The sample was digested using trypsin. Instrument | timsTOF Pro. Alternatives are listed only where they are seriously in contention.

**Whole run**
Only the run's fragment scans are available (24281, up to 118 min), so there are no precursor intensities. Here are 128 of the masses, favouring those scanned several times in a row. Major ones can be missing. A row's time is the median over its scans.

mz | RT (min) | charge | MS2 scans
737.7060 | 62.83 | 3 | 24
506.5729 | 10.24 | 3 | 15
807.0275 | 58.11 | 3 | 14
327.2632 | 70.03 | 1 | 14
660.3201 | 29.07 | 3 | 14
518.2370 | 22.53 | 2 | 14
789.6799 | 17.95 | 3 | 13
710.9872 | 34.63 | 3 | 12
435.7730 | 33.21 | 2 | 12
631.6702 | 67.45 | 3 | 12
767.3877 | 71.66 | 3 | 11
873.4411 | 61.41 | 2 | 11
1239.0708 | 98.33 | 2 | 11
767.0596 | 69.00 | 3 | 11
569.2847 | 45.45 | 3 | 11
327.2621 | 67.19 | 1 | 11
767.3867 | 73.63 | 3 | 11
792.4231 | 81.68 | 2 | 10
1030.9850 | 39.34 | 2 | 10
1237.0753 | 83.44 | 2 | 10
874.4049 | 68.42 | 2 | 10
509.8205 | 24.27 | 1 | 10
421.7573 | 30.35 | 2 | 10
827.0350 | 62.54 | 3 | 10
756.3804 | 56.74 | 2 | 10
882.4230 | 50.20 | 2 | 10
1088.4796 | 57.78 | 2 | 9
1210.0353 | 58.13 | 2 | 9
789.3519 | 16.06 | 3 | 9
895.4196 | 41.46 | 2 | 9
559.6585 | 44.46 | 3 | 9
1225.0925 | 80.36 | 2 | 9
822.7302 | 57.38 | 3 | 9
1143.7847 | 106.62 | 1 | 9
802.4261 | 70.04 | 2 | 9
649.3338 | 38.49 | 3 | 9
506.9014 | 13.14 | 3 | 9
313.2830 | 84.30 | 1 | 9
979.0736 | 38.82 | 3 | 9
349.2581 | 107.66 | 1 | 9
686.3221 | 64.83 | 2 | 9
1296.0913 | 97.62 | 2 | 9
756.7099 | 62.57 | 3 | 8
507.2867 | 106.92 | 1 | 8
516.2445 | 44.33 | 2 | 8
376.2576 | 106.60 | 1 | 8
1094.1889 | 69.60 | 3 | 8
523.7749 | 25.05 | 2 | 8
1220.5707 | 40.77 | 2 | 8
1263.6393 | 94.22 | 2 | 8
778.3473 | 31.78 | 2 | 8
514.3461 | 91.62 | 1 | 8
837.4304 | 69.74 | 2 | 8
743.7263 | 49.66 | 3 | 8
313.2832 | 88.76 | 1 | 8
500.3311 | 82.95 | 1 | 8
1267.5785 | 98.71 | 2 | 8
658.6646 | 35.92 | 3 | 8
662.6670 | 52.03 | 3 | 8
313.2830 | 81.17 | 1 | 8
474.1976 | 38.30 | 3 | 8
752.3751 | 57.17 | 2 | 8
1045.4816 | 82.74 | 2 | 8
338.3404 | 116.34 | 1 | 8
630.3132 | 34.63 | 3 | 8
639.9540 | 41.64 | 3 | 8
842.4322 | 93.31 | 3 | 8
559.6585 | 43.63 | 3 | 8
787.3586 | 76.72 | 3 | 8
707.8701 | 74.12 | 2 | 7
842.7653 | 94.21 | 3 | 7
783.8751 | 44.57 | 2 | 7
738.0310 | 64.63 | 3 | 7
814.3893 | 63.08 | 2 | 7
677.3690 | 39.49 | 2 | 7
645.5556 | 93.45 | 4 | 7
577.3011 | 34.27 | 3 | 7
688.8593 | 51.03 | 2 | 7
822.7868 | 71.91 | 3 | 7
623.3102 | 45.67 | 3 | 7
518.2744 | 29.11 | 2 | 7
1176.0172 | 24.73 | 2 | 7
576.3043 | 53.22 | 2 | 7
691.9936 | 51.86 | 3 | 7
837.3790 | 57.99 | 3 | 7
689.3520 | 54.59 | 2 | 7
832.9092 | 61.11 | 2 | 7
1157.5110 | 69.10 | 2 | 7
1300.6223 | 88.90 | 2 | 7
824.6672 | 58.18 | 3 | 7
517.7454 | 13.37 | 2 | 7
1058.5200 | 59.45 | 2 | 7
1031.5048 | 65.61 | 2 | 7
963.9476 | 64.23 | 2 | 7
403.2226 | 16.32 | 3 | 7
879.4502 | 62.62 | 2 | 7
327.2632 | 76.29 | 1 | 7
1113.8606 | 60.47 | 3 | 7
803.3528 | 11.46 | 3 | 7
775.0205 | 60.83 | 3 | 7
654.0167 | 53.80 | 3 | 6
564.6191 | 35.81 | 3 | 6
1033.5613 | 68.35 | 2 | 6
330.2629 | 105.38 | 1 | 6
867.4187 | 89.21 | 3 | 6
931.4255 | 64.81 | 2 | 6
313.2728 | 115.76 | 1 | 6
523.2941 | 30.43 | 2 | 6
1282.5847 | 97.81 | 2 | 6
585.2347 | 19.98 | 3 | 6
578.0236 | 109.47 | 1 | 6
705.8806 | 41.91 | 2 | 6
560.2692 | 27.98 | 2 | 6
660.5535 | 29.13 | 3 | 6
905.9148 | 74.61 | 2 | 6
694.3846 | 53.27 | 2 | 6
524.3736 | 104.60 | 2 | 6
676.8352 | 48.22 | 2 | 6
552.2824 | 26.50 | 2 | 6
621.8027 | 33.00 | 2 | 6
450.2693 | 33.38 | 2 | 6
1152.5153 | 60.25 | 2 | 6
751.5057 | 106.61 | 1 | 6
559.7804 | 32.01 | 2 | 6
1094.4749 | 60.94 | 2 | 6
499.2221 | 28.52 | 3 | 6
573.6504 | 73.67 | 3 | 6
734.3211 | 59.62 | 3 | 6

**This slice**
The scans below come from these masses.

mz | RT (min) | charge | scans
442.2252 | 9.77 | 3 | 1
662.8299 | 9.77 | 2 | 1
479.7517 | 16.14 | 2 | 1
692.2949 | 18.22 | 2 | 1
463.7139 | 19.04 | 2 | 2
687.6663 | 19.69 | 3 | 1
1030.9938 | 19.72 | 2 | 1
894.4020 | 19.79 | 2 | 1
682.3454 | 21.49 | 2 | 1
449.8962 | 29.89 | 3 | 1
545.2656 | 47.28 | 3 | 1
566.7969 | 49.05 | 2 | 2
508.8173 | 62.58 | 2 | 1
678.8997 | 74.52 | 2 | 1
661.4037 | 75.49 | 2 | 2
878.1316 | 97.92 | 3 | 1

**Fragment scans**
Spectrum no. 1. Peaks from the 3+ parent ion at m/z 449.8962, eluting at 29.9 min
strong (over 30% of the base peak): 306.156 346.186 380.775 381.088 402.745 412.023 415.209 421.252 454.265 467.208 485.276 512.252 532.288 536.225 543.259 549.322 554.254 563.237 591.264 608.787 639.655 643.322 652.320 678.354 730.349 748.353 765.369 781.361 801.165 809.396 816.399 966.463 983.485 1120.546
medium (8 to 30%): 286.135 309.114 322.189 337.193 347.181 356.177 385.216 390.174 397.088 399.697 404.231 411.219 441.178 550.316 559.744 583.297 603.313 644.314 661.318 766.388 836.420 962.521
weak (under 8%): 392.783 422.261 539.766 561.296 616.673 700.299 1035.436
Fragment annotation: 322.189 y2+, 421.252 y3+, 549.322 y4+, 678.354 y5+, 765.369 y6+, 836.420 y7+, 983.485 y8+, 1120.546 y9+, 512.252 b4+, 583.297 b5+, 404.231 y3-NH3+, 532.288 y4-NH3+, 661.318 y5-NH3+, 748.353 y6-NH3+, 966.463 y8-NH3+, 347.181 b3-H2O+, 652.320 b6-H2O+, 781.361 b7-H2O+, 337.193 a3+
Best match: VQHFASEQVFR
Confidence in the match: near certain

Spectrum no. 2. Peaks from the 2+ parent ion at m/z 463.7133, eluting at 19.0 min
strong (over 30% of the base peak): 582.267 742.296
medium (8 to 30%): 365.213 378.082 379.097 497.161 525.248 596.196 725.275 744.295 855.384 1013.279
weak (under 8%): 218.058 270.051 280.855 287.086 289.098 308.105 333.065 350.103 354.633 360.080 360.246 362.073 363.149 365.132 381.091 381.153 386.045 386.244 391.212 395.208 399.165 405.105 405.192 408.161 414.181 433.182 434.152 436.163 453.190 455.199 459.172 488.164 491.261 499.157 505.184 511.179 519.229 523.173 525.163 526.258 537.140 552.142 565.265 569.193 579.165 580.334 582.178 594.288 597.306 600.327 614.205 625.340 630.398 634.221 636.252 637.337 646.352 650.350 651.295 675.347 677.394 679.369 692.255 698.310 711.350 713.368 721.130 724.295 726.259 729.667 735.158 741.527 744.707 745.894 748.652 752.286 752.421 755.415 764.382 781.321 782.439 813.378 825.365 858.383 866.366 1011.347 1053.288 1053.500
Fragment annotation: 365.213 y3+, 525.248 y4+, 582.267 y5+, 742.296 y6+, 855.384 y7+, 725.275 y6-NH3+, 455.199 precursor-NH3++, 436.163 int(GC(cam)FA)
Best match: AIC(cam)GC(cam)FAK
Confidence in the match: near certain

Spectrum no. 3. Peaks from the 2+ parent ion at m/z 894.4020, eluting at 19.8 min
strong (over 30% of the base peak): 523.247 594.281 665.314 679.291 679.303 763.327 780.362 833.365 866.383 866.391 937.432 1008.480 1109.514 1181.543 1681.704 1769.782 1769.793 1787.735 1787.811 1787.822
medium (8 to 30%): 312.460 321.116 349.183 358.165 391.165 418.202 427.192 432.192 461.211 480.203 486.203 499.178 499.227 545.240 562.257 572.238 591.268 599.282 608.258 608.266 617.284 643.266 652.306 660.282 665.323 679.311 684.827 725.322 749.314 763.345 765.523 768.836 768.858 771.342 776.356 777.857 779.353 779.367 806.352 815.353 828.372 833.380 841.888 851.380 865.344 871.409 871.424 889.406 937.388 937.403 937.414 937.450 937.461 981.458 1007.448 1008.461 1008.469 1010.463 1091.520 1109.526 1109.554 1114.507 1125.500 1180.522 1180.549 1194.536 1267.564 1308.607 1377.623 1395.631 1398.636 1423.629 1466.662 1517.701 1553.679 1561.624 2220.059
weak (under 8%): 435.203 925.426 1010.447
Fragment annotation: 349.183 y3+, 523.247 y5+, 594.281 y6+, 665.323 y7+, 779.367 y8+, 866.391 y9+, 937.432 y10+, 1008.469 y11+, 1109.514 y12+, 1180.549 y13+, 1308.607 y14+, 1395.631 y15+, 1466.662 y16+, 480.203 b5+, 608.266 b6+, 679.303 b7+, 780.362 b8+, 851.380 b9+, 1194.536 b13+, 841.888 b18++, 418.202 y4-H2O+, 1091.520 y12-H2O+, 1377.623 y15-H2O+, 725.322 y16-NH3++, 768.858 y17-NH3++, 763.327 b8-NH3+, 833.380 b9-H2O+, 1787.811 precursor+
Best match: AYSASQATAASNAASSSRS
Confidence in the match: near certain

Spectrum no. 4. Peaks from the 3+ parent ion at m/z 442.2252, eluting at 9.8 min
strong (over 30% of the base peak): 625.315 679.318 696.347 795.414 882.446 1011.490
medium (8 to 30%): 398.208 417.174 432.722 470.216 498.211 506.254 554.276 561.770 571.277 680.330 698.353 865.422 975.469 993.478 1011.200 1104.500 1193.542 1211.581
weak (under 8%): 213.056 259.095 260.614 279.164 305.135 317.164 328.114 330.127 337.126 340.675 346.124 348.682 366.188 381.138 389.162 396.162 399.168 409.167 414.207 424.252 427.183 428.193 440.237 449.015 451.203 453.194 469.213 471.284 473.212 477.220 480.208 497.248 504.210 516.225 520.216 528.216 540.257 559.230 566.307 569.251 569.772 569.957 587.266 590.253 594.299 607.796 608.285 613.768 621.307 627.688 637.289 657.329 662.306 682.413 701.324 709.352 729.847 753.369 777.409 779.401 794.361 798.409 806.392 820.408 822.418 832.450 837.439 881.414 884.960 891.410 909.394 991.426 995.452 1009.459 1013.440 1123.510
Fragment annotation: 440.237 y3+, 554.276 y4+, 625.315 y5+, 696.347 y6+, 348.682 y6++, 795.414 y7+, 398.208 y7++, 882.446 y8+, 1011.490 y9+, 506.254 y9++, 1211.581 y11+, 608.285 y5-NH3+, 679.318 y6-NH3+, 865.422 y8-NH3+, 432.722 y8-H2O++, 993.478 y9-H2O+, 497.248 y9-H2O++, 1123.510 y10-NH3+, 561.770 y10-H2O++, 1193.542 y11-H2O+, 753.369 b8-H2O+, 328.114 int(EES-H2O), 330.127 int(AEE), 346.124 int(EES), 451.203 int(ANHQ)
Best match: LAEESVAANHQR
Confidence in the match: near certain

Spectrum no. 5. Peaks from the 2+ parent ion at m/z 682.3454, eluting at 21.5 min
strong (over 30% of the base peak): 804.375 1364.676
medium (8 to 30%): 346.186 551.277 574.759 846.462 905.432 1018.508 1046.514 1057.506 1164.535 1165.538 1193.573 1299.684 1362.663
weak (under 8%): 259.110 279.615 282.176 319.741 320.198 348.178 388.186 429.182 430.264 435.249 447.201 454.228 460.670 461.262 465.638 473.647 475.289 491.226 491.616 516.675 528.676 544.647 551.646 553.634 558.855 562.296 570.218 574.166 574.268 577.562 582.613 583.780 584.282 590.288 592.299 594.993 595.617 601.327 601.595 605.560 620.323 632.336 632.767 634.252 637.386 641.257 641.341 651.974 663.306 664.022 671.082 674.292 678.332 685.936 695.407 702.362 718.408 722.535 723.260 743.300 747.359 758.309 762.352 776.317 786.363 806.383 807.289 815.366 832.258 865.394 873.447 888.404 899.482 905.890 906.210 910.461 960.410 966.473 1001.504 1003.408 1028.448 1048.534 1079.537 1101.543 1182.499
Fragment annotation: 632.336 y6+, 747.359 y7+, 804.375 y8+, 905.432 y9+, 1018.508 y10+, 1165.538 y11+, 346.186 b3+, 786.363 y8-H2O+, 888.404 y9-NH3+, 1001.504 y10-NH3+, 1101.543 y11-CH4SO+, 574.268 y11-H2O++, 574.759 y11-NH3++, 910.461 b9-CH4SO+, 1028.448 b10-NH3+
Best match: VVM(ox)LTGDNQATAK
Confidence in the match: near certain

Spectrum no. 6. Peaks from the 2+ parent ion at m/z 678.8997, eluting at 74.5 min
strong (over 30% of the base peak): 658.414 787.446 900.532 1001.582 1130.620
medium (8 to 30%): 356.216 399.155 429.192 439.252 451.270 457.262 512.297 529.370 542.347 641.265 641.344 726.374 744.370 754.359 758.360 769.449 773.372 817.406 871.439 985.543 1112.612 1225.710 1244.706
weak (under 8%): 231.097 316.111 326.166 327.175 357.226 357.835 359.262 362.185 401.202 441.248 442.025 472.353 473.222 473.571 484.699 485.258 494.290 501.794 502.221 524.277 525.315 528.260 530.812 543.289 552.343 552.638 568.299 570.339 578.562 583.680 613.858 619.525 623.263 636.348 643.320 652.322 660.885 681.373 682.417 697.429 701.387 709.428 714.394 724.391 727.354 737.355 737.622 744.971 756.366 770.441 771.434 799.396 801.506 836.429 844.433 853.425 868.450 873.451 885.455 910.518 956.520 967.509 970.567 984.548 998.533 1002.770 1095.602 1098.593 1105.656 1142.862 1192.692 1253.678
Fragment annotation: 359.262 y3+, 529.370 y5+, 658.414 y6+, 787.446 y7+, 900.532 y8+, 1001.582 y9+, 1130.620 y10+, 356.216 b3+, 457.262 b4+, 570.339 b5+, 885.455 b8+, 998.533 b9+, 769.449 y7-H2O+, 984.548 y9-NH3+, 1112.612 y10-H2O+, 439.252 b4-H2O+, 681.373 b6-H2O+, 542.347 a5+, 231.097 int(ET), 316.111 int(EEG), 429.192 int(LEEG), 473.222 int(ETLE)
Best match: LLETLEEGIVLK
Confidence in the match: near certain

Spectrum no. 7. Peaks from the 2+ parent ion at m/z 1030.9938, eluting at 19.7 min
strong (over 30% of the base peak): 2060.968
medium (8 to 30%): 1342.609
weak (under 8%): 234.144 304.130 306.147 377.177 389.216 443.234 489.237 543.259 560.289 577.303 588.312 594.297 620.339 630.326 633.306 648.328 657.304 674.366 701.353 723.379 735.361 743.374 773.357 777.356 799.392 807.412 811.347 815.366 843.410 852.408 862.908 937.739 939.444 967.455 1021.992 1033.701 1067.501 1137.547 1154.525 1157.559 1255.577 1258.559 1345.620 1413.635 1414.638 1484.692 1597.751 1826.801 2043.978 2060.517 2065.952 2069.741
Fragment annotation: 234.144 y2+, 852.408 y8+, 939.444 y9+, 1067.501 y11+, 1154.525 y12+, 1255.577 y13+, 1342.609 y14+, 1413.635 y15+, 1484.692 y16+, 1597.751 y17+, 799.392 y17++, 306.147 b3+, 377.177 b4+, 577.303 b6+, 648.328 b7+, 630.326 b7-H2O+, 701.353 b8-H2O+, 620.339 a7+, 1021.992 precursor-H2O++, 2060.968 precursor+, 1414.638 y15+ iso1
Best match: AYAASLAASTSGASSSSRSNSK
Confidence in the match: near certain

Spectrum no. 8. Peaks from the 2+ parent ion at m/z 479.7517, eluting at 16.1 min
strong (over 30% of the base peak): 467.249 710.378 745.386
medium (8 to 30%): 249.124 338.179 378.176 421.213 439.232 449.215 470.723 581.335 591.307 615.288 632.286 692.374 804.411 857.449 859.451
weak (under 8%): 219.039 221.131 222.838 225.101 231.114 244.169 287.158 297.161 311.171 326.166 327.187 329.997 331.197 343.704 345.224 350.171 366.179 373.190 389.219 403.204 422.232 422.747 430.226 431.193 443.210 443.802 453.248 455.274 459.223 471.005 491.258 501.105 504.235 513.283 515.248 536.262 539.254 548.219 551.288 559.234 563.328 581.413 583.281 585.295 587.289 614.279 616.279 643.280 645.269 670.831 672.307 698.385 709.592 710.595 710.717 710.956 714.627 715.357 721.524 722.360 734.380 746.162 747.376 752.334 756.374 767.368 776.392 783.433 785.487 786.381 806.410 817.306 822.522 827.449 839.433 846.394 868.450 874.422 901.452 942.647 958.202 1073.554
Fragment annotation: 244.169 y2+, 581.335 y5+, 710.378 y6+, 857.449 y7+, 249.124 b2+, 491.258 b4+, 563.328 y5-H2O+, 692.374 y6-H2O+, 839.433 y7-H2O+, 231.114 b2-H2O+, 221.131 a2+, 350.171 a3+
Best match: TFELSHPK
Confidence in the match: very likely

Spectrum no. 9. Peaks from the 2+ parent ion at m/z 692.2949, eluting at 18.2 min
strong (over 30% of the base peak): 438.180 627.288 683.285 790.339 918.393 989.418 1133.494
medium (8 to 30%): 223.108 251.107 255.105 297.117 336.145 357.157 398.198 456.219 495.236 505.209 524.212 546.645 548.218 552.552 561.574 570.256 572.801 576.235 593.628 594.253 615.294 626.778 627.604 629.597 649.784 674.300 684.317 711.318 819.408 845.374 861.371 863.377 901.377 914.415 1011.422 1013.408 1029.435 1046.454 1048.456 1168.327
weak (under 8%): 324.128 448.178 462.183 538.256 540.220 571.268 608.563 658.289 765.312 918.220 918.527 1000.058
Fragment annotation: 357.157 y3+, 456.219 y4+, 570.256 y5+, 627.288 y6+, 790.339 y7+, 861.371 y8+, 918.393 y9+, 1046.454 y11+, 1133.494 y12+, 251.107 b2+, 594.253 b7+, 901.377 y9-NH3+, 1029.435 y11-NH3+, 448.178 b5-H2O+, 505.209 b6-H2O+, 576.235 b7-H2O+, 223.108 a2+, 683.285 precursor-H2O++
Best match: SYSGAGAYGNVHSN
Confidence in the match: near certain

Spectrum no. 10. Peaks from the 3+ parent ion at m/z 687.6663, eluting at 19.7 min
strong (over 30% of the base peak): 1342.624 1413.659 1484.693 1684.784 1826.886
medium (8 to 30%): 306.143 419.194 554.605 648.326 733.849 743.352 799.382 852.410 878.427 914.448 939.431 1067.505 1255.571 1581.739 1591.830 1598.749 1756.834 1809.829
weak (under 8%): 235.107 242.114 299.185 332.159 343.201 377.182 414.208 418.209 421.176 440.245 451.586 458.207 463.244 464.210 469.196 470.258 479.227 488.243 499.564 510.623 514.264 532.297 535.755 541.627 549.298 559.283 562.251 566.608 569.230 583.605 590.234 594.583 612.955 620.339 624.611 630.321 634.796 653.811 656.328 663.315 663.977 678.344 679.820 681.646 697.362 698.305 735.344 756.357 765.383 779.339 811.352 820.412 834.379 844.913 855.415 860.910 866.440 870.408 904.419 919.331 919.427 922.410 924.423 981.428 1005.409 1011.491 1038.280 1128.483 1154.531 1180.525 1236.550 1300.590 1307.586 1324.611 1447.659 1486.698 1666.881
Same neutral mass as scan 7, at another charge and at about the same time. Recurring here: scan 7's y9+, y11+, y12+, y13+, y14+, y15+, y16+ and y17++.
Fragment annotation: 678.344 y6+, 765.383 y7+, 852.410 y8+, 939.431 y9+, 1067.505 y11+, 1154.531 y12+, 1255.571 y13+, 1342.624 y14+, 1413.659 y15+, 1484.693 y16+, 799.382 y17++, 1684.784 y18+, 878.427 y19++, 1826.886 y20+, 235.107 b2+, 306.143 b3+, 377.182 b4+, 464.210 b5+, 648.326 b7+, 922.410 y9-NH3+, 1324.611 y14-H2O+, 733.849 y16-H2O++, 834.379 y18-NH3++, 559.283 b6-H2O+, 630.321 b7-H2O+, 1809.829 b20-H2O+, 620.339 a7+, 681.646 precursor-H2O+++
Best match: AYAASLAASTSGASSSSRSNSK
Confidence in the match: near certain

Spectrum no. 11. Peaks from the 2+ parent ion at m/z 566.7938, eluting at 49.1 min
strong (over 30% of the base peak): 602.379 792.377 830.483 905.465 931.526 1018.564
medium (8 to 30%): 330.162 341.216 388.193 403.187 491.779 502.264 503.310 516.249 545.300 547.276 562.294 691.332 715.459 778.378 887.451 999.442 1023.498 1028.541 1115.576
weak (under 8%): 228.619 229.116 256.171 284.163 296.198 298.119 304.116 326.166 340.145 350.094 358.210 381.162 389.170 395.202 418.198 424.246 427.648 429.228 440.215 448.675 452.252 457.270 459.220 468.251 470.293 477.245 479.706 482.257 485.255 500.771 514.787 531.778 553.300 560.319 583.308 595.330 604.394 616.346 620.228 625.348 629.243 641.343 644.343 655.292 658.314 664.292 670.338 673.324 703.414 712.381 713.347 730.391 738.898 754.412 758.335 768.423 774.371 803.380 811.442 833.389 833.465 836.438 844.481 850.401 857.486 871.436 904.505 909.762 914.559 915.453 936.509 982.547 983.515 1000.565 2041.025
Fragment annotation: 562.294 y4+, 691.332 y5+, 792.377 y6+, 905.465 y7+, 1018.564 y8+, 341.216 b3+, 358.210 y3-H2O+, 673.324 y5-H2O+, 774.371 y6-H2O+, 887.451 y7-H2O+, 500.771 y8-H2O++, 424.246 b4-H2O+, 553.300 b5-H2O+
Best match: NLITEWQTK
Confidence in the match: very likely

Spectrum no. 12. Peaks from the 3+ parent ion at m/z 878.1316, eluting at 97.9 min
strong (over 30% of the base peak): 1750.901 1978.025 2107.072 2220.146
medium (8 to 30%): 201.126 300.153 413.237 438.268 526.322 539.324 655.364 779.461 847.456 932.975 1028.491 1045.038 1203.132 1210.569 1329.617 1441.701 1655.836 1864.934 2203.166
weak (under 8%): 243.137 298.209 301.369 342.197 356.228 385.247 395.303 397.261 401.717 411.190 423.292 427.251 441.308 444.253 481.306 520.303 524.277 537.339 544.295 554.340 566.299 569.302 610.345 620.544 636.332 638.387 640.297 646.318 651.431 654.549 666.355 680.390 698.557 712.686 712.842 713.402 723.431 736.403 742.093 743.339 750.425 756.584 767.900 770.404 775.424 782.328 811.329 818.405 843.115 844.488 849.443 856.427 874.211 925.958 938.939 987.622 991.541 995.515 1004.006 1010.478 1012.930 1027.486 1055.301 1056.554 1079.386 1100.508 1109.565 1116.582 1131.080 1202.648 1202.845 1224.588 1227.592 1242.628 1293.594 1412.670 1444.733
Fragment annotation: 743.339 y6+, 856.427 y7+, 1027.486 y9+, 1441.701 y13+, 1750.901 y16+, 1864.934 y17+, 932.975 y17++, 1978.025 y18+, 2107.072 y19+, 2220.146 y20+, 1202.648 y22++, 300.153 b3+, 413.237 b4+, 526.322 b5+, 655.364 b6+, 1010.478 y9-NH3+, 712.842 y13-NH3++, 1045.038 y19-H2O++, 750.425 b7-H2O+, 298.209 int(LAL), 423.292 int(PLVI), 427.251 int(ALLE), 438.268 int(INPL)
Best match: DLALLEINPLVITEAGNLHC(cam)LDAK
Confidence in the match: near certain

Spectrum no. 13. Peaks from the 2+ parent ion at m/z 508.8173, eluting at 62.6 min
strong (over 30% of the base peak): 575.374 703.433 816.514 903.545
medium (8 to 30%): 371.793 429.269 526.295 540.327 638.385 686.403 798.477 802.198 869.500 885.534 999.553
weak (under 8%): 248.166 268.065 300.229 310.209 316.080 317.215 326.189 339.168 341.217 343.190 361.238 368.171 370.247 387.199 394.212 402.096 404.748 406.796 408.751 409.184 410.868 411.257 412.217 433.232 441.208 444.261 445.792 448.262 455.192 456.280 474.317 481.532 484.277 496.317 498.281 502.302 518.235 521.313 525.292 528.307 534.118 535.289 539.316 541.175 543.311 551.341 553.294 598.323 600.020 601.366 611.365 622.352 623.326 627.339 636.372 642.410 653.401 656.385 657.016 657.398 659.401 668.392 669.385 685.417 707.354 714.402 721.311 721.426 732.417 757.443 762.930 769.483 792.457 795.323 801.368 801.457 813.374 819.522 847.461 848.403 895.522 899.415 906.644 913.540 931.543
Fragment annotation: 361.238 y3+, 575.374 y5+, 703.433 y6+, 816.514 y7+, 903.545 y8+, 543.311 b5+, 656.385 b6+, 769.483 b7+, 685.417 y6-H2O+, 686.403 y6-NH3+, 885.534 y8-H2O+, 525.292 b5-H2O+, 638.385 b6-H2O+, 429.269 int(TLLT), 456.280 int(IQTL)
Best match: LSIQTLLTK
Confidence in the match: near certain

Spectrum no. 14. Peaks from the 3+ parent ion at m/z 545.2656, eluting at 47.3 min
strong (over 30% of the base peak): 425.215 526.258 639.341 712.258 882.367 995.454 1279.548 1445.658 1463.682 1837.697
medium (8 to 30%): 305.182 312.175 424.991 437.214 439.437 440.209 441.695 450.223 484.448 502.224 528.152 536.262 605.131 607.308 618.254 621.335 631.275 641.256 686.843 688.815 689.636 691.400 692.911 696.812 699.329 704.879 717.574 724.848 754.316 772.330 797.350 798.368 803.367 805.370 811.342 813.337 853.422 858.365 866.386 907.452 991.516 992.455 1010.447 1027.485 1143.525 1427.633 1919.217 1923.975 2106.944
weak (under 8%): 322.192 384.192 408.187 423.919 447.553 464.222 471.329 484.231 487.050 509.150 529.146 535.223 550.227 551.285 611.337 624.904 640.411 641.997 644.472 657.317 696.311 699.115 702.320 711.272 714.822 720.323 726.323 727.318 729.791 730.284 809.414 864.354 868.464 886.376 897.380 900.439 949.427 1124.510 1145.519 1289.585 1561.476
Fragment annotation: 425.215 y3+, 526.258 y4+, 639.341 y5+, 1027.485 y8+, 1279.548 y10+, 1463.682 y12+, 607.308 b6+, 882.367 b8+, 441.695 b8++, 995.454 b9+, 686.843 b12++, 408.187 y3-NH3+, 621.335 y5-H2O+, 1010.447 y8-NH3+, 1124.510 y9-H2O+, 631.275 y10-H2O++, 1445.658 y12-H2O+, 864.354 b8-H2O+, 437.214 int(ALHD)
Best match: AVALHDC(cam)DILTYSR
Confidence in the match: near certain

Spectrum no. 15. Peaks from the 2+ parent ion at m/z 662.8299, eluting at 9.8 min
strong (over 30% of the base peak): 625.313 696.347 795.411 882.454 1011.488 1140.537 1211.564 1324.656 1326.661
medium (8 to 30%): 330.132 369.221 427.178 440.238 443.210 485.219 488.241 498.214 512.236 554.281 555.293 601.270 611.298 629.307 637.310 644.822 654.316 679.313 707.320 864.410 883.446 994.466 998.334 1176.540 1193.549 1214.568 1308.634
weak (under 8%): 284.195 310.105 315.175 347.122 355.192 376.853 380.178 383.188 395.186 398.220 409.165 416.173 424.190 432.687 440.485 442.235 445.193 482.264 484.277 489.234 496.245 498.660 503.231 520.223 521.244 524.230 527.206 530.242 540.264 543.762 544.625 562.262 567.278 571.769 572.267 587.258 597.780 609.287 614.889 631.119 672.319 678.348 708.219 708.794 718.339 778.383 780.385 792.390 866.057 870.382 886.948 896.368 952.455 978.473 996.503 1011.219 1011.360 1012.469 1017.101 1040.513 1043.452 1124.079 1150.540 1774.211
Same neutral mass as scan 4, in a different charge state and at about the same time. Recurring here: scan 4's y3+, y4+, y5+, y6+, y7+, y8+, y9+ and y11+.
Fragment annotation: 440.238 y3+, 554.281 y4+, 625.313 y5+, 696.347 y6+, 795.411 y7+, 398.220 y7++, 882.454 y8+, 1011.488 y9+, 1140.537 y10+, 1211.564 y11+, 443.210 b4+, 530.242 b5+, 629.307 b6+, 1150.540 b11+, 679.313 y6-NH3+, 778.383 y7-NH3+, 994.466 y9-NH3+, 562.262 y10-NH3++, 1193.549 y11-H2O+, 597.780 y11-NH3++, 512.236 b5-H2O+, 611.298 b6-H2O+, 503.231 b10-NH3++, 654.316 precursor-NH3++, 1324.656 precursor+, 445.193 int(EESV)
Best match: LAEESVAANHQR
Confidence in the match: near certain

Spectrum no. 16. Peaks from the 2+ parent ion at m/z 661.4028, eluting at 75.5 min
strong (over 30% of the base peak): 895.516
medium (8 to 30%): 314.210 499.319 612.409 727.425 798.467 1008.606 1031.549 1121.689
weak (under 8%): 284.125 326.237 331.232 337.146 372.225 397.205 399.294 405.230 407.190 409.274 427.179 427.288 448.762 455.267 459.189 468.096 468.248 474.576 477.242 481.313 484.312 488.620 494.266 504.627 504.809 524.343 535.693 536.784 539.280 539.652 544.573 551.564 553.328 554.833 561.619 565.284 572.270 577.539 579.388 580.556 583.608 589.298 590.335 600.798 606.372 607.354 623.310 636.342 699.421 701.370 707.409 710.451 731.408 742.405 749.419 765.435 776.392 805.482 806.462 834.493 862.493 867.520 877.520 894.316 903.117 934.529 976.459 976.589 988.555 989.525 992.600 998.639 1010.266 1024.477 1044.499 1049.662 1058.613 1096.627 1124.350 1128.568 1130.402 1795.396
Fragment annotation: 331.232 y3+, 499.319 y5+, 612.409 y6+, 727.425 y7+, 798.467 y8+, 895.516 y9+, 1008.606 y10+, 504.809 y10++, 1121.689 y11+, 314.210 b3+, 427.288 b4+, 524.343 b5+, 877.520 y9-H2O+, 409.274 b4-H2O+, 805.482 b8-H2O+, 399.294 a4+, 284.125 int(PAD), 397.205 int(LPAD)
Best match: TVILPADLPAALK
Confidence in the match: near certain

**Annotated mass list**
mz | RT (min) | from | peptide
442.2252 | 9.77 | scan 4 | LAEESVAANHQR
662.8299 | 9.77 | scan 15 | LAEESVAANHQR
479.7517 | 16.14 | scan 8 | TFELSHPK
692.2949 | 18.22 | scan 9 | SYSGAGAYGNVHSN
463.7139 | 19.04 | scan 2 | AIC(cam)GC(cam)FAK
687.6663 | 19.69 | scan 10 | AYAASLAASTSGASSSSRSNSK
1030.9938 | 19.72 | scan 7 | AYAASLAASTSGASSSSRSNSK
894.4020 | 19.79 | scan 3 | AYSASQATAASNAASSSRS
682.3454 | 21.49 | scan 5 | VVM(ox)LTGDNQATAK
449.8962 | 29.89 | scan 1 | VQHFASEQVFR
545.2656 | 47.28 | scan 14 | AVALHDC(cam)DILTYSR
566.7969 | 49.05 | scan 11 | NLITEWQTK
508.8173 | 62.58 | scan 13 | LSIQTLLTK
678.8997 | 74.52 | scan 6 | LLETLEEGIVLK
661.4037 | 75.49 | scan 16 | TVILPADLPAALK
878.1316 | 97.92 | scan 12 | DLALLEINPLVITEAGNLHC(cam)LDAK